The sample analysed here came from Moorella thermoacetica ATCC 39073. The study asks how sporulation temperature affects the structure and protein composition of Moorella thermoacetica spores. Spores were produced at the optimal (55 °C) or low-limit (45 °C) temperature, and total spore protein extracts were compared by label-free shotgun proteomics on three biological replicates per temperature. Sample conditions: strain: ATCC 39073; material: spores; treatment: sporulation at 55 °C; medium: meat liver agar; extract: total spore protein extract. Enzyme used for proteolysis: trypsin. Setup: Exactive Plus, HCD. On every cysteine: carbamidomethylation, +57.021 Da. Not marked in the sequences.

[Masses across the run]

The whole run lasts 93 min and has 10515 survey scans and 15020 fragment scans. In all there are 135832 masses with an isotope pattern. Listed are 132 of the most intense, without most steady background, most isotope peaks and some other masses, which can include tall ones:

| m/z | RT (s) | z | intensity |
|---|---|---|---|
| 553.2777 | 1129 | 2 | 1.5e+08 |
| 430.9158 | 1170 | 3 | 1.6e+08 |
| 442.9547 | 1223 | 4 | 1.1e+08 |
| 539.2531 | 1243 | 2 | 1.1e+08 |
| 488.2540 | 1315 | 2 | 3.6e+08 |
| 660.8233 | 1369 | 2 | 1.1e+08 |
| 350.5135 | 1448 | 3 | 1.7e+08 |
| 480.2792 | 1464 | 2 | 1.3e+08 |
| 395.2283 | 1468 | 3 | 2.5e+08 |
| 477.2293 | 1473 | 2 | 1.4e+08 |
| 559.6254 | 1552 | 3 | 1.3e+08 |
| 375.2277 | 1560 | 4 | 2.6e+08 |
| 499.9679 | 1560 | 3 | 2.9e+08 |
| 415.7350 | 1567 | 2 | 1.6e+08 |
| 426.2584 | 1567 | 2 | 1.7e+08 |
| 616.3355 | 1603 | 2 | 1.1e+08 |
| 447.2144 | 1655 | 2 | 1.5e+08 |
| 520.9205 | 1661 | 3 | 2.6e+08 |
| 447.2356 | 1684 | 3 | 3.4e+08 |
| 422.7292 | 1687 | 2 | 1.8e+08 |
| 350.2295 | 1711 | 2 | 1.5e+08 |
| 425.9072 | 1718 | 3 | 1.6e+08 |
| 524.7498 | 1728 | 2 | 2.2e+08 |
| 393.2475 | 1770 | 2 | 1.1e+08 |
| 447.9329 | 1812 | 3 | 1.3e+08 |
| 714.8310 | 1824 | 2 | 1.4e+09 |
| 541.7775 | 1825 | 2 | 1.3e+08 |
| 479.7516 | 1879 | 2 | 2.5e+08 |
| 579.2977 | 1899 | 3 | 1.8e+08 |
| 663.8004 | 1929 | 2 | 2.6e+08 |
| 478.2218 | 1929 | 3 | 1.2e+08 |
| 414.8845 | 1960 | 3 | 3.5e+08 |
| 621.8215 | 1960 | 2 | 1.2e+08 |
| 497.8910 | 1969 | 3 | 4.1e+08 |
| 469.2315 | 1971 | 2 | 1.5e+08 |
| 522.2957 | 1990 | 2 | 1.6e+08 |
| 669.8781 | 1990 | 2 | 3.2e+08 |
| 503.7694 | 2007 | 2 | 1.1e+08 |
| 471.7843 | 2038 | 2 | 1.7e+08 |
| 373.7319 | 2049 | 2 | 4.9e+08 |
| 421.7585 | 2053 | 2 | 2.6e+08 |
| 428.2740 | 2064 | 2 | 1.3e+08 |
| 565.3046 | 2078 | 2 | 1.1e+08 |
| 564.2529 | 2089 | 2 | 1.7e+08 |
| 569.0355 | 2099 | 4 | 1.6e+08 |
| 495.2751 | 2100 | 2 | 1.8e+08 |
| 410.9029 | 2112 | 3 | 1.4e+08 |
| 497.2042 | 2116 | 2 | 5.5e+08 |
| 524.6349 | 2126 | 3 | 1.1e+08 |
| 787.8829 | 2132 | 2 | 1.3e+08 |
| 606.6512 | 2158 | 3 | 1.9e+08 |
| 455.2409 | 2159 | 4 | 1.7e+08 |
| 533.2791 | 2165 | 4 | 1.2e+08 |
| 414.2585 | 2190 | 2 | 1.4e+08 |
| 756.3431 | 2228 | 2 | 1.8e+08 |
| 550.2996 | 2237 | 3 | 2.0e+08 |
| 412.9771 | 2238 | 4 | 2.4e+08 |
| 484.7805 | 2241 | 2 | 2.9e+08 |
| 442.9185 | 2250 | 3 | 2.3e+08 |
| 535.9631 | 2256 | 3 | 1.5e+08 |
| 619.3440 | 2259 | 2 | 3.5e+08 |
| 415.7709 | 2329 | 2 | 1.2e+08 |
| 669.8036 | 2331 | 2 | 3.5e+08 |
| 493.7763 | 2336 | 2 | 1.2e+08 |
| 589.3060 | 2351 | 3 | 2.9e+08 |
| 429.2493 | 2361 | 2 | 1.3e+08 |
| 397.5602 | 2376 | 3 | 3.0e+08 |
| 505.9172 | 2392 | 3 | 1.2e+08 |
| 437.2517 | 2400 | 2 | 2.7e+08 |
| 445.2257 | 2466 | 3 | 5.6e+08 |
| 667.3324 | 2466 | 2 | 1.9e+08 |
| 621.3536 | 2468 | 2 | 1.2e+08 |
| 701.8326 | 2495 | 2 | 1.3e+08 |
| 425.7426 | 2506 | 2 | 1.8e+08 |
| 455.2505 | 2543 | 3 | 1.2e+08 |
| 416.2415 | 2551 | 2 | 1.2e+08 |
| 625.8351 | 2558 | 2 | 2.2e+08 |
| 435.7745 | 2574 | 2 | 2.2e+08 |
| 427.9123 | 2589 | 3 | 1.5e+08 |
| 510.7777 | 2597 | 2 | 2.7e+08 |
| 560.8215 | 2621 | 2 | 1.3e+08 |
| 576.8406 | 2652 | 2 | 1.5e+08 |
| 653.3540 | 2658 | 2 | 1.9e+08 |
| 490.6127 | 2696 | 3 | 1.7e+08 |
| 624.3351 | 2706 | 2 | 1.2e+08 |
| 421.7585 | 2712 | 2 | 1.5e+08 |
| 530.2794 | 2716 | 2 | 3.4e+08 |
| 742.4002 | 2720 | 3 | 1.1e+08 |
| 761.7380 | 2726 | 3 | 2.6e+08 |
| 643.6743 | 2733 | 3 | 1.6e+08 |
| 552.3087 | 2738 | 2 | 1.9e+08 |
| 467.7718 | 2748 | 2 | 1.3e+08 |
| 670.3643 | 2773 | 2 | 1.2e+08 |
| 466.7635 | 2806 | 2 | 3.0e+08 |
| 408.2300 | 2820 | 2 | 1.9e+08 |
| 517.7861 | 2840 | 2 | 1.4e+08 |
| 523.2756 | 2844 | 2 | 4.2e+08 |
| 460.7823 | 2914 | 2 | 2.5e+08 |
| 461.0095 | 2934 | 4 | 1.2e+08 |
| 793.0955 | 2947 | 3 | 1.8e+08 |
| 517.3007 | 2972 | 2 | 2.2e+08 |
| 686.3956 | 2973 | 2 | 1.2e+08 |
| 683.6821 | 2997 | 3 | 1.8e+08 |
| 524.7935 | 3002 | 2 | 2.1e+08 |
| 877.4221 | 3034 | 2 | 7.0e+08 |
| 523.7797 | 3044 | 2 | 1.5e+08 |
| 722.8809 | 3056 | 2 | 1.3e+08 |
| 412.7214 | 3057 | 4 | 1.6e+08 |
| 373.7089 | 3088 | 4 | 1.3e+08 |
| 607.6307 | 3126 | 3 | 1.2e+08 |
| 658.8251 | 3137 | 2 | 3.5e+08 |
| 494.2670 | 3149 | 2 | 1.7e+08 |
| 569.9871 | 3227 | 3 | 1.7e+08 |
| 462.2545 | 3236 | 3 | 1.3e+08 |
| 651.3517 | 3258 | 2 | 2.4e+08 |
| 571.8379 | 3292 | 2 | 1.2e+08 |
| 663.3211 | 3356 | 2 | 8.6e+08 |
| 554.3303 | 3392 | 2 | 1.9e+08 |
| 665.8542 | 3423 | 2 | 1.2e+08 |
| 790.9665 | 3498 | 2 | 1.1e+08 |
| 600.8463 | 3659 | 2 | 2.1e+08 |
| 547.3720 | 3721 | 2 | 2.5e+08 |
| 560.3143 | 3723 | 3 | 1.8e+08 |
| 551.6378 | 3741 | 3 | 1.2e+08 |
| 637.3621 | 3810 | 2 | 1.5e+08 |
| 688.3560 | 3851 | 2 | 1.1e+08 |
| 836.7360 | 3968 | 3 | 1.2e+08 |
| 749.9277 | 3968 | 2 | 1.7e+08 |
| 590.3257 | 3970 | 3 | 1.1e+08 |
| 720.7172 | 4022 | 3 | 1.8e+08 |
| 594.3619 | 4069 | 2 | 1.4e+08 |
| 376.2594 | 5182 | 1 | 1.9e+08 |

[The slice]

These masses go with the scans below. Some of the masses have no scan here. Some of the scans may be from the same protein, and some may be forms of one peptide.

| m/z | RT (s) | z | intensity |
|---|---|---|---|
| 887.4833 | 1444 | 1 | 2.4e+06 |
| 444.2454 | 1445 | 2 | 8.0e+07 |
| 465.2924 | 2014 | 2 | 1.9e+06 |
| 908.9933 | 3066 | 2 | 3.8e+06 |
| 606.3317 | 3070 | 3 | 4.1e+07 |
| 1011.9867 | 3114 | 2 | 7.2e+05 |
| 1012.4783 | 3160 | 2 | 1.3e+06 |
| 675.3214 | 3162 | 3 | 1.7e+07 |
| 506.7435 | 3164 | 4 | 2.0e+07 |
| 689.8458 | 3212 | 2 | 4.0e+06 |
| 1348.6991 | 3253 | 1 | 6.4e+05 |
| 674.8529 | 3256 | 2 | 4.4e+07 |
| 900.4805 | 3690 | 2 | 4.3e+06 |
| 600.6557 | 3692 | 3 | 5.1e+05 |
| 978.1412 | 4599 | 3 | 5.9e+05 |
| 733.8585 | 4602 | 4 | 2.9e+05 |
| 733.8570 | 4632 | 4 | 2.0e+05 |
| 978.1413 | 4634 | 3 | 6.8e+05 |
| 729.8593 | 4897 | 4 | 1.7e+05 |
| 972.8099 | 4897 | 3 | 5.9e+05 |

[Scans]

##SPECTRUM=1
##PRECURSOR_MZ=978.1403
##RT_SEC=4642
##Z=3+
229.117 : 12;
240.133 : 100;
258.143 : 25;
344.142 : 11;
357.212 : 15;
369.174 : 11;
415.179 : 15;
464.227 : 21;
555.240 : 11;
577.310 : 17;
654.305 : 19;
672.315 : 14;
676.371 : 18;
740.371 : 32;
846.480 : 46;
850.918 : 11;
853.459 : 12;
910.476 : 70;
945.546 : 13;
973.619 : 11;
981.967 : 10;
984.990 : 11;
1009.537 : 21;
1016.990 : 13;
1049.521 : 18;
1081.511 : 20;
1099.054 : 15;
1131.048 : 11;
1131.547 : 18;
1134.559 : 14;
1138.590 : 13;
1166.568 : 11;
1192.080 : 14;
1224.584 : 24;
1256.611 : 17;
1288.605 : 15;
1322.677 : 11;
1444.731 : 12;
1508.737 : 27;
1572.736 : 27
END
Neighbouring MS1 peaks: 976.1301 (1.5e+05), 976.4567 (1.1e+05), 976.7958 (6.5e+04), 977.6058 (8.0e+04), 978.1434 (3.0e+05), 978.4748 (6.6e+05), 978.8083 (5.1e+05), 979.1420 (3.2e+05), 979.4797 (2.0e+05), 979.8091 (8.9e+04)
Likeliest peptide: GTVVEDAVEANFKGETM(+15.99)EVGLYLAM(+15.99)AR
How sure: confident, 99%
Fragment assignments: internal VE 229.117, b3-H2O 240.133, b3 258.143, internal VED 344.142, b4 357.212, internal VEDA 415.179, y4 464.227, y5 577.310, b7-H2O 654.305, b7 672.315, y6-CH4SO 676.371, y6 740.371, y8-CH4SO 846.480, y15(2+) 850.918, y7 853.459, y8 910.476, y9-CH4SO 945.546, y18-CH4SO(2+) 984.990, y9 1009.537, y18(2+) 1016.990, y19(2+) 1081.511, y20-CH4SO(2+) 1099.054, y20(2+) 1131.048, y20(2+) M+1 1131.547, y21-CH4SO(2+) 1134.559, y10 1138.590, y21(2+) 1166.568, y23(2+) 1288.605, y12-CH4SO 1322.677, y14-CH4SO 1508.737, y14 1572.736

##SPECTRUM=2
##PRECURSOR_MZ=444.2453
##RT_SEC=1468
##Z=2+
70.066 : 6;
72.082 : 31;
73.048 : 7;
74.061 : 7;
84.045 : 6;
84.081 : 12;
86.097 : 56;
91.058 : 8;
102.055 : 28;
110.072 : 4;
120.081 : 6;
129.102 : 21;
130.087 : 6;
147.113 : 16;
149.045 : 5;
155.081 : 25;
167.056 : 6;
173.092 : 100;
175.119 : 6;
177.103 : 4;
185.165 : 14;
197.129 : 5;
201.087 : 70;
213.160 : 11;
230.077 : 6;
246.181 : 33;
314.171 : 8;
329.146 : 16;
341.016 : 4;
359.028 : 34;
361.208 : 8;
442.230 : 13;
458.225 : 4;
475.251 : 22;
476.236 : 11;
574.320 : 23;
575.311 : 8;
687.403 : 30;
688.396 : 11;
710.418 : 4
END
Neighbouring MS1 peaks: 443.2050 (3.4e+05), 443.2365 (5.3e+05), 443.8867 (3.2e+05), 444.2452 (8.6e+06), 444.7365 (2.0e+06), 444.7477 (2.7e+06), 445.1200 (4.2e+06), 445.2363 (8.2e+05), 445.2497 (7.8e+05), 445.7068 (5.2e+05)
Likeliest peptide: AELVNDVK
How sure: confident, 99%
Fragment assignments: imm V 72.082, imm E-H2O 84.045, imm K-NH3 84.081, imm L/I 86.097, imm E 102.055, y1-H2O 129.102, y1-NH3 130.087, y1 147.113, a2 173.092, internal LV-CO 185.165, b2 201.087, internal LV 213.160, internal ND 230.077, y2 246.181, b3 314.171, internal VND 329.146, y3 361.208, internal LVND 442.230, y4-NH3 458.225, y4 475.251, y5 574.320, y6 687.403

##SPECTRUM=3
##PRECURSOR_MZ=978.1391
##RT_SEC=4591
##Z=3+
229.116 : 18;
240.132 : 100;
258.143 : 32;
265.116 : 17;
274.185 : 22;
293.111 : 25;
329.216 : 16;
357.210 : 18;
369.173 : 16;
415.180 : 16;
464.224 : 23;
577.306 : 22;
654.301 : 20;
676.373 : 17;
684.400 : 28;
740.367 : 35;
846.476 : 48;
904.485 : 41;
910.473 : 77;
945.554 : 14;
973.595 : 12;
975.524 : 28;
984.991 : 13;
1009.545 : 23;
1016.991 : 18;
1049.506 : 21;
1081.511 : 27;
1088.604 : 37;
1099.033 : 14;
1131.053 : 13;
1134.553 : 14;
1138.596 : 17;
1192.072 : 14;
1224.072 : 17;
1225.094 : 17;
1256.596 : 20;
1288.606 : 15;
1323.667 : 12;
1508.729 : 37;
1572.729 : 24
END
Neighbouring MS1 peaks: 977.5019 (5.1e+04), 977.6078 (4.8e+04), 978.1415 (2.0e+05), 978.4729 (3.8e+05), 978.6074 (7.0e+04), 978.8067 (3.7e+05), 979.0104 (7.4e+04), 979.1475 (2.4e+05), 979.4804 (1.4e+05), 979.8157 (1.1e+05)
The same precursor as scan 1. Recurring here: scan 1's y8, y9, y10, y14, y18(2+), y19(2+), y20(2+) and y23(2+).
Likeliest peptide: GTVVEDAVEANFKGETM(+15.99)EVGLYLAM(+15.99)AR
How sure: confident, 99%
Fragment assignments: internal VE 229.116, b3-H2O 240.132, b3 258.143, a4 329.216, b4 357.210, internal VEDA 415.180, y4 464.224, y5 577.306, b7-H2O 654.301, y6-CH4SO 676.373, y6 740.367, y8-CH4SO 846.476, y8 910.473, y18-CH4SO(2+) 984.991, y9 1009.545, y18(2+) 1016.991, y19-CH4SO(2+) 1049.506, y19(2+) 1081.511, y20(2+) 1131.053, y10 1138.596, y22-CH4SO(2+) 1192.072, y22(2+) 1224.072, y23-CH4SO(2+) 1256.596, y23(2+) 1288.606, y14-CH4SO 1508.729, y14 1572.729

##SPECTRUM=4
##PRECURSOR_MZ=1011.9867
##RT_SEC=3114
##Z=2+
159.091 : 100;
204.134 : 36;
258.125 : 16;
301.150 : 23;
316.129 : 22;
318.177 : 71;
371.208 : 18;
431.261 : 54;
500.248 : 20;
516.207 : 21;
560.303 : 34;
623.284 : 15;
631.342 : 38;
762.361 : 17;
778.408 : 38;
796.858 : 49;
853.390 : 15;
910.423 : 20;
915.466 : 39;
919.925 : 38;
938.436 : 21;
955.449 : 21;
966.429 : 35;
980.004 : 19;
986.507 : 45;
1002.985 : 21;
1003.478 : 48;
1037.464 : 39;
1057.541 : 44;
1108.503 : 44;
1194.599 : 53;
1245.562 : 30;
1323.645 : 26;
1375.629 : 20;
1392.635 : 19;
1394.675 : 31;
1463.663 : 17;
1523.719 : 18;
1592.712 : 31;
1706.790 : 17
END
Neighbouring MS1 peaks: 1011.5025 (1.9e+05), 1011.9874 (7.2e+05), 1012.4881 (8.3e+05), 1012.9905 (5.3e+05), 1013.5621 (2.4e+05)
Likeliest peptide: IAWEEAEHAAHFAELNGK
How sure: confident, 99%
Fragment assignments: imm W 159.091, y2 204.134, internal AW 258.125, y3-NH3 301.150, internal WE 316.129, y3 318.177, b3 371.208, y4 431.261, b4 500.248, internal AWEE 516.207, y5 560.303, b11(2+) 623.284, y6 631.342, y14(2+) 762.361, y7 778.408, b14(2+) 796.858, b16(2+) 910.423, y8 915.466, y16(2+) 919.925, a8 938.436, y17(2+) 955.449, b8 966.429, y9 986.507, prec-H2O(2+) 1002.985, prec-NH3(2+) 1003.478, b9 1037.464, y10 1057.541, b10 1108.503, y11 1194.599, b11 1245.562, y12 1323.645, b12 1392.635, y13 1394.675, b13 1463.663, y14 1523.719, b14 1592.712

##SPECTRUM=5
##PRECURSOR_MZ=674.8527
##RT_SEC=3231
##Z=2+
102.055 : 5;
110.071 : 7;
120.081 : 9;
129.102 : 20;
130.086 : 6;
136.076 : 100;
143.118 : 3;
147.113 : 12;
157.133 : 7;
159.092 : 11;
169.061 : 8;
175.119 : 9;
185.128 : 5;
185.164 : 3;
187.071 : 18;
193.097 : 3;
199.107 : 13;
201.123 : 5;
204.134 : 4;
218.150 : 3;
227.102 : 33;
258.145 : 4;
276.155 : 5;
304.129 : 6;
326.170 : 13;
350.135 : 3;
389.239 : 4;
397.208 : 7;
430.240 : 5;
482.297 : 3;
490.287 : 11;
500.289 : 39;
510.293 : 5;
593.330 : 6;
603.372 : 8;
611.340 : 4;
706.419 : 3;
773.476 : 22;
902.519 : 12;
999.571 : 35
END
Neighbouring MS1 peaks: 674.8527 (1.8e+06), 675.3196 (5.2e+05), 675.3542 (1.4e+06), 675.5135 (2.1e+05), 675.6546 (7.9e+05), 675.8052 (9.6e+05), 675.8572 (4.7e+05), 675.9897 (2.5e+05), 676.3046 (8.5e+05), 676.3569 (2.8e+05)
Likeliest peptide: EGYPEVALTLEK
How sure: confident, 99%
Fragment assignments: a1 102.055, y1-H2O 129.102, y1-NH3 130.086, imm Y 136.076, y1 147.113, internal AL-CO 157.133, b2-H2O 169.061, internal AL 185.128, b2 187.071, internal PE-CO 199.107, internal PE 227.102, y2-H2O 258.145, y2 276.155, internal PEV 326.170, b3 350.135, y3 389.239, internal PEVA 397.208, y4 490.287, y9(2+) 500.289, internal PEVAL 510.293, y5 603.372, internal PEVALT 611.340, y7 773.476, y8 902.519, y9 999.571

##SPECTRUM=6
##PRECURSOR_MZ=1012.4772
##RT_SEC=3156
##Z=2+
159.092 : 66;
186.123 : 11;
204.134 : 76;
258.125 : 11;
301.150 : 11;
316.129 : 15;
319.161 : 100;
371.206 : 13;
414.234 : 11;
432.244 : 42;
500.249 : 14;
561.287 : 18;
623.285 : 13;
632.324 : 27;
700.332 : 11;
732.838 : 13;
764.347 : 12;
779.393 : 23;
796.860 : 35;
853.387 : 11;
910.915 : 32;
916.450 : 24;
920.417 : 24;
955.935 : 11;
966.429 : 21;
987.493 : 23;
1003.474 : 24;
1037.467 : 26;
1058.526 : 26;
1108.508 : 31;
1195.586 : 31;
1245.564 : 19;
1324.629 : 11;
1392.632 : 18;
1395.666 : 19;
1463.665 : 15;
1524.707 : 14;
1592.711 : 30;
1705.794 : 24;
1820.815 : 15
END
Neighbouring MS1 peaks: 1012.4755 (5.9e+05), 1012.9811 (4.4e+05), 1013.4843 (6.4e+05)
Relative to scan 4, this peptide measures about 0.98 Da heavier. Recurring here: scan 4's b10, b11, b11(2+), b12, b13, b14, b14(2+) and y2. Moved by the same mass, divided by the ion's charge: that scan's b16(2+) to 910.915, y3 to 319.161, y4 to 432.244, y5 to 561.287, y6 to 632.324.
Likeliest peptide: IAWEEAEHAAHFAELN(+0.98)GK
How sure: confident, 99%
Fragment assignments: imm W 159.092, y2-H2O 186.123, y2 204.134, internal AW 258.125, y3-H2O 301.150, internal WE 316.129, y3 319.161, b3 371.206, y4-H2O 414.234, y4 432.244, b4 500.249, y5 561.287, b11(2+) 623.285, y6 632.324, b6 700.332, y7 779.393, b14(2+) 796.860, b16(2+) 910.915, y8 916.450, y16(2+) 920.417, y17(2+) 955.935, b8 966.429, y9 987.493, prec-H2O(2+) 1003.474, b9 1037.467, y10 1058.526, b10 1108.508, y11 1195.586, b11 1245.564, y12 1324.629, b12 1392.632, y13 1395.666, b13 1463.665, y14 1524.707, b14 1592.711, b15 1705.794, b16 1820.815

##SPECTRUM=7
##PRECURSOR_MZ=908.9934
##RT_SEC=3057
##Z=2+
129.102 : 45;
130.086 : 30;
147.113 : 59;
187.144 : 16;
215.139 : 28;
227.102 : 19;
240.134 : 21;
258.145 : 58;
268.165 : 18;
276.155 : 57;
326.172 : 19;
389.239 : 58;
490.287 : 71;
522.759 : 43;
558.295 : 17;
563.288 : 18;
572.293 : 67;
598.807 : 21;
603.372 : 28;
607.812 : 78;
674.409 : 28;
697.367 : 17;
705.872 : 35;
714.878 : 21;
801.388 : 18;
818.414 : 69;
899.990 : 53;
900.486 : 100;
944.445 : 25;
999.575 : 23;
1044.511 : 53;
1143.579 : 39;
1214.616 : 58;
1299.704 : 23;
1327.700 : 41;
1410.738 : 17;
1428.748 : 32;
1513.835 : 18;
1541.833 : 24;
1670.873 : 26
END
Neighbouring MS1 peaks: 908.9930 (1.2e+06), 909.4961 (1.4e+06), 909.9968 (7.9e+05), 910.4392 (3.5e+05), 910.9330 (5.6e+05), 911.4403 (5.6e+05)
Against scan 5, this peptide measures about 468.28 Da heavier. Shared peaks include scan 5's y1, y2, y3, y4, y5 and y9. Shifted by that mass: scan 5's b3 to 818.414 (b7 here).
Likeliest peptide: QALREGYPEVALTLEK
How sure: confident, 99%
Fragment assignments: y1-H2O 129.102, y1-NH3 130.086, y1 147.113, internal LT-CO 187.144, internal LT 215.139, internal PE 227.102, y2-H2O 258.145, y2 276.155, internal PEV 326.172, y3 389.239, y4 490.287, b9(2+) 522.759, b10-H2O(2+) 563.288, b10(2+) 572.293, b11-H2O(2+) 598.807, y5 603.372, b11(2+) 607.812, y6 674.409, b13-H2O(2+) 705.872, b13(2+) 714.878, b7-NH3 801.388, b7 818.414, prec-H2O(2+) 899.990, prec-NH3(2+) 900.486, y9 999.575, b9 1044.511, b10 1143.579, b11 1214.616, a12 1299.704, b12 1327.700, b13-H2O 1410.738, b13 1428.748, a14 1513.835, b14 1541.833, b15 1670.873

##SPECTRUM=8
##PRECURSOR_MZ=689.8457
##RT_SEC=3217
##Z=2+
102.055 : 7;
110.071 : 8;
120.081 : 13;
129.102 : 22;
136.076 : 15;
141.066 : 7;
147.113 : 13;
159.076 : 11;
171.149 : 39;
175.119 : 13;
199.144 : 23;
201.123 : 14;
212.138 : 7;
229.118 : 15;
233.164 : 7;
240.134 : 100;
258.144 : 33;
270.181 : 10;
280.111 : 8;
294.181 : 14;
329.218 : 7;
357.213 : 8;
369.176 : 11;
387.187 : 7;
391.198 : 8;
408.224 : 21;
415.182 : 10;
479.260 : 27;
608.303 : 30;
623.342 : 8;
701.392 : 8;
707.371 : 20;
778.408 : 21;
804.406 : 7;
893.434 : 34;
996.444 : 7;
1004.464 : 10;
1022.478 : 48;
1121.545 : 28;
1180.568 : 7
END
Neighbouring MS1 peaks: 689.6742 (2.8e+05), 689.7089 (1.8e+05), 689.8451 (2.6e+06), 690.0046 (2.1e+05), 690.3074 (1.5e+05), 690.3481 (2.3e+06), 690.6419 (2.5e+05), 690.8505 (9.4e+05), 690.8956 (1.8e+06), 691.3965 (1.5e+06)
Likeliest peptide: GTVVEDAVEANFK
How sure: confident, 99%
Fragment assignments: imm E 102.055, imm F 120.081, y1-H2O 129.102, b2-H2O 141.066, y1 147.113, b2 159.076, internal VV-CO 171.149, internal VV 199.144, internal TV 201.123, internal VE 229.118, b3-H2O 240.134, b3 258.144, y2 294.181, a4 329.218, b4 357.213, y3-NH3 391.198, y3 408.224, internal VEDA 415.182, y4 479.260, y5 608.303, y6 707.371, y7 778.408, y8 893.434, y9-H2O 1004.464, y9 1022.478, y10 1121.545

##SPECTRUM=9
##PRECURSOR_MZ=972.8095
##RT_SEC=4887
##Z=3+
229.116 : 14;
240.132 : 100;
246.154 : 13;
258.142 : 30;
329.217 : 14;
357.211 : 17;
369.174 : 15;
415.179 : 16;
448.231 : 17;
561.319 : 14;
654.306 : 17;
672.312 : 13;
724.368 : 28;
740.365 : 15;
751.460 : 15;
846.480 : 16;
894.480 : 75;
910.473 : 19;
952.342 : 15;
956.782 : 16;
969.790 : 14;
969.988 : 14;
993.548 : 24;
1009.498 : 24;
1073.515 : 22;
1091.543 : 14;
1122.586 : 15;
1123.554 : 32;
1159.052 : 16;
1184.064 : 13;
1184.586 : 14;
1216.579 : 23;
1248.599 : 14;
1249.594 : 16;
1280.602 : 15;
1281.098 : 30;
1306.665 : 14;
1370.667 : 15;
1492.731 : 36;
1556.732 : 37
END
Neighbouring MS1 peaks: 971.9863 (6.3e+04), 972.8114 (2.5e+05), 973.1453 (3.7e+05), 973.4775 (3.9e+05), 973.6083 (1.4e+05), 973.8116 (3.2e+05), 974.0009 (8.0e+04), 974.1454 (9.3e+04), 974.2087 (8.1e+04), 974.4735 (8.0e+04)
Compared with scan 3, the neutral mass is about 15.99 Da lighter. Shared peaks include scan 3's b3 and b4. Shifted by that mass: scan 3's y4 to 448.231, y5 to 561.319, y6 to 724.368, y8 to 894.480, y9 to 993.548.
Likeliest peptide: GTVVEDAVEANFKGETM(+15.99)EVGLYLAMAR
How sure: confident, 99%
Fragment assignments: internal VE 229.116, b3-H2O 240.132, y2 246.154, b3 258.142, a4 329.217, b4 357.211, internal VEDA 415.179, y4 448.231, y5 561.319, b7-H2O 654.306, b7 672.312, y6 724.368, y8 894.480, y9 993.548, y19(2+) 1073.515, y10 1122.586, y23-CH4SO(2+) 1248.599, y23(2+) 1280.602, y23(2+) M+1 1281.098, y12-CH4SO 1306.665, y12 1370.667, y14-CH4SO 1492.731, y14 1556.732

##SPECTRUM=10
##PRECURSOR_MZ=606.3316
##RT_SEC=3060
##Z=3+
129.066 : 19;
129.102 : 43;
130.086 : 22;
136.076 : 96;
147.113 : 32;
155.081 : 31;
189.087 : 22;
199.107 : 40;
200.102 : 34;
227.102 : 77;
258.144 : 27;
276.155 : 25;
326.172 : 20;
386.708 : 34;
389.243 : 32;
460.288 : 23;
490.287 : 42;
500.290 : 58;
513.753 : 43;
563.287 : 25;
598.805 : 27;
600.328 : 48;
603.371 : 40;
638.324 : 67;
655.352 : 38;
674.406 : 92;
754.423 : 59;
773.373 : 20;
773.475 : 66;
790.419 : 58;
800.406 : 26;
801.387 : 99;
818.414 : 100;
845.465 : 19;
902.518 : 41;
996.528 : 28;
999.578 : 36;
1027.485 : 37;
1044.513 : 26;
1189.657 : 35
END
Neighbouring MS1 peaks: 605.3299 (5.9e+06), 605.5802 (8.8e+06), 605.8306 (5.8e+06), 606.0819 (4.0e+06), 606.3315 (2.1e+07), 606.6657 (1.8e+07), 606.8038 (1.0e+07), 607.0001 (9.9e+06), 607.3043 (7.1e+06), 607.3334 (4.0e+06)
The same neutral mass as scan 7, in a different charge state and at about the same time. Shared peaks include that scan's b9, y1, y2, y3, y4, y5, y6 and y9.
Likeliest peptide: QALREGYPEVALTLEK
How sure: confident, 99%
Fragment assignments: y1-H2O 129.102, y1-NH3 130.086, imm Y 136.076, y1 147.113, internal PE-CO 199.107, b2 200.102, internal PE 227.102, y2-H2O 258.144, y2 276.155, internal PEV 326.172, y3 389.243, y4 490.287, y9(2+) 500.290, b9-H2O(2+) 513.753, b10-H2O(2+) 563.287, b11-H2O(2+) 598.805, prec-H2O(3+) 600.328, y5 603.371, b6-NH3 638.324, b6 655.352, y6 674.406, y7 773.475, a7 790.419, b7-H2O 800.406, b7-NH3 801.387, b7 818.414, y8 902.518, y9 999.578, b9-NH3 1027.485, b9 1044.513

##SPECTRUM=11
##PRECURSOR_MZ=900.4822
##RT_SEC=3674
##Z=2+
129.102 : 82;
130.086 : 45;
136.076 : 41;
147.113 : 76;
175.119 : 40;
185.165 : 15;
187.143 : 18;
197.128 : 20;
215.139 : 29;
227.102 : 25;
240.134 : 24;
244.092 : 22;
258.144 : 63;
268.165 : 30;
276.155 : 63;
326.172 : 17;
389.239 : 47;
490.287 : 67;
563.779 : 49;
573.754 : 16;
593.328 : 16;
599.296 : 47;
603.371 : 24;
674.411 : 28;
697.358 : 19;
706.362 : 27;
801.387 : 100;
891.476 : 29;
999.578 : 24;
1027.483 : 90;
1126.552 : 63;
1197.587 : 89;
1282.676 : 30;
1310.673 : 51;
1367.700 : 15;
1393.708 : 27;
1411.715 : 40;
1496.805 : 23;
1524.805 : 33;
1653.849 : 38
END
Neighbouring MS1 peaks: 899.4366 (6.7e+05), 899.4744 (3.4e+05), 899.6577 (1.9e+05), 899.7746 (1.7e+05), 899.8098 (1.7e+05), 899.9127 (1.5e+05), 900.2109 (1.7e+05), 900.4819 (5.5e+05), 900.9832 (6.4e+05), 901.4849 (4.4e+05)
Compared with scan 7, this peptide measures about 17.02 Da lighter. Recurring here: scan 7's y1, y2, y3, y4, y5, y6 and y9. Moved by the same mass, divided by the ion's charge: that scan's b7 to 801.387, b9 to 1027.483, b10 to 1126.552, b10(2+) to 563.779, b11 to 1197.587.
Likeliest peptide: (-17.03)-QALREGYPEVALTLEK
How sure: confident, 99%
Fragment assignments: y1-H2O 129.102, y1-NH3 130.086, imm Y 136.076, y1 147.113, internal LT-CO 187.143, internal LT-H2O 197.128, internal LT 215.139, internal PE 227.102, y2-H2O 258.144, a3 268.165, y2 276.155, internal PEV 326.172, y3 389.239, y4 490.287, b10(2+) 563.779, b11(2+) 599.296, y5 603.371, y6 674.411, b13-H2O(2+) 697.358, b13(2+) 706.362, b7 801.387, prec-H2O(2+) 891.476, y9 999.578, b9 1027.483, b10 1126.552, b11 1197.587, a12 1282.676, b12 1310.673, b13-H2O 1393.708, b13 1411.715, a14 1496.805, b14 1524.805, b15 1653.849

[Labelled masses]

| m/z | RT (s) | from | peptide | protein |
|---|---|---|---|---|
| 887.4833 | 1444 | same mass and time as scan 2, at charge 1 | AELVNDVK | Rubrerythrin (Q2RHB0) |
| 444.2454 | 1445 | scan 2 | AELVNDVK | Rubrerythrin (Q2RHB0) |
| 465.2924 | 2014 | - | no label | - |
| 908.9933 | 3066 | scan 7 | QALREGYPEVALTLEK | Rubrerythrin (Q2RHB0) |
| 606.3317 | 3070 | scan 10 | QALREGYPEVALTLEK | Rubrerythrin (Q2RHB0) |
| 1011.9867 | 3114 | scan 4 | IAWEEAEHAAHFAELNGK | Rubrerythrin (Q2RHB0) |
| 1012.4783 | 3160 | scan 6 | IAWEEAEHAAHFAELN(+0.98)GK | Rubrerythrin (Q2RHB0) |
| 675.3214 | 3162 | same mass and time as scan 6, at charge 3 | IAWEEAEHAAHFAELN(+0.98)GK | Rubrerythrin (Q2RHB0) |
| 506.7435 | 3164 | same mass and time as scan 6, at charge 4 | IAWEEAEHAAHFAELN(+0.98)GK | Rubrerythrin (Q2RHB0) |
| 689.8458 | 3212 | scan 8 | GTVVEDAVEANFK | Rubrerythrin (Q2RHB0) |
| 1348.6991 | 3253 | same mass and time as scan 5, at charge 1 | EGYPEVALTLEK | Rubrerythrin (Q2RHB0) |
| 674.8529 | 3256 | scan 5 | EGYPEVALTLEK | Rubrerythrin (Q2RHB0) |
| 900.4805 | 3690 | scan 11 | (-17.03)-QALREGYPEVALTLEK | Rubrerythrin (Q2RHB0) |
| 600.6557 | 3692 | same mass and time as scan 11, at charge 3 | (-17.03)-QALREGYPEVALTLEK | Rubrerythrin (Q2RHB0) |
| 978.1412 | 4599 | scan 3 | GTVVEDAVEANFKGETM(+15.99)EVGLYLAM(+15.99)AR | Rubrerythrin (Q2RHB0) |
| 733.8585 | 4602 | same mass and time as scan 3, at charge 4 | GTVVEDAVEANFKGETM(+15.99)EVGLYLAM(+15.99)AR | Rubrerythrin (Q2RHB0) |
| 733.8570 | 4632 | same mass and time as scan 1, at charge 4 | GTVVEDAVEANFKGETM(+15.99)EVGLYLAM(+15.99)AR | Rubrerythrin (Q2RHB0) |
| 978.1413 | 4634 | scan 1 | GTVVEDAVEANFKGETM(+15.99)EVGLYLAM(+15.99)AR | Rubrerythrin (Q2RHB0) |
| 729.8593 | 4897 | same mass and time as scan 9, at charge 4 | GTVVEDAVEANFKGETM(+15.99)EVGLYLAMAR | Rubrerythrin (Q2RHB0) |
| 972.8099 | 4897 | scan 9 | GTVVEDAVEANFKGETM(+15.99)EVGLYLAMAR | Rubrerythrin (Q2RHB0) |

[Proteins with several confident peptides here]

- Scans 1, 2, 3, 4, 5, 6, 7, 8, 9, 10 and 11: 6 peptides of Rubrerythrin (Moth_1879, Q2RHB0). These scans cover residues 2-9 and 15-75 of its 140 residues.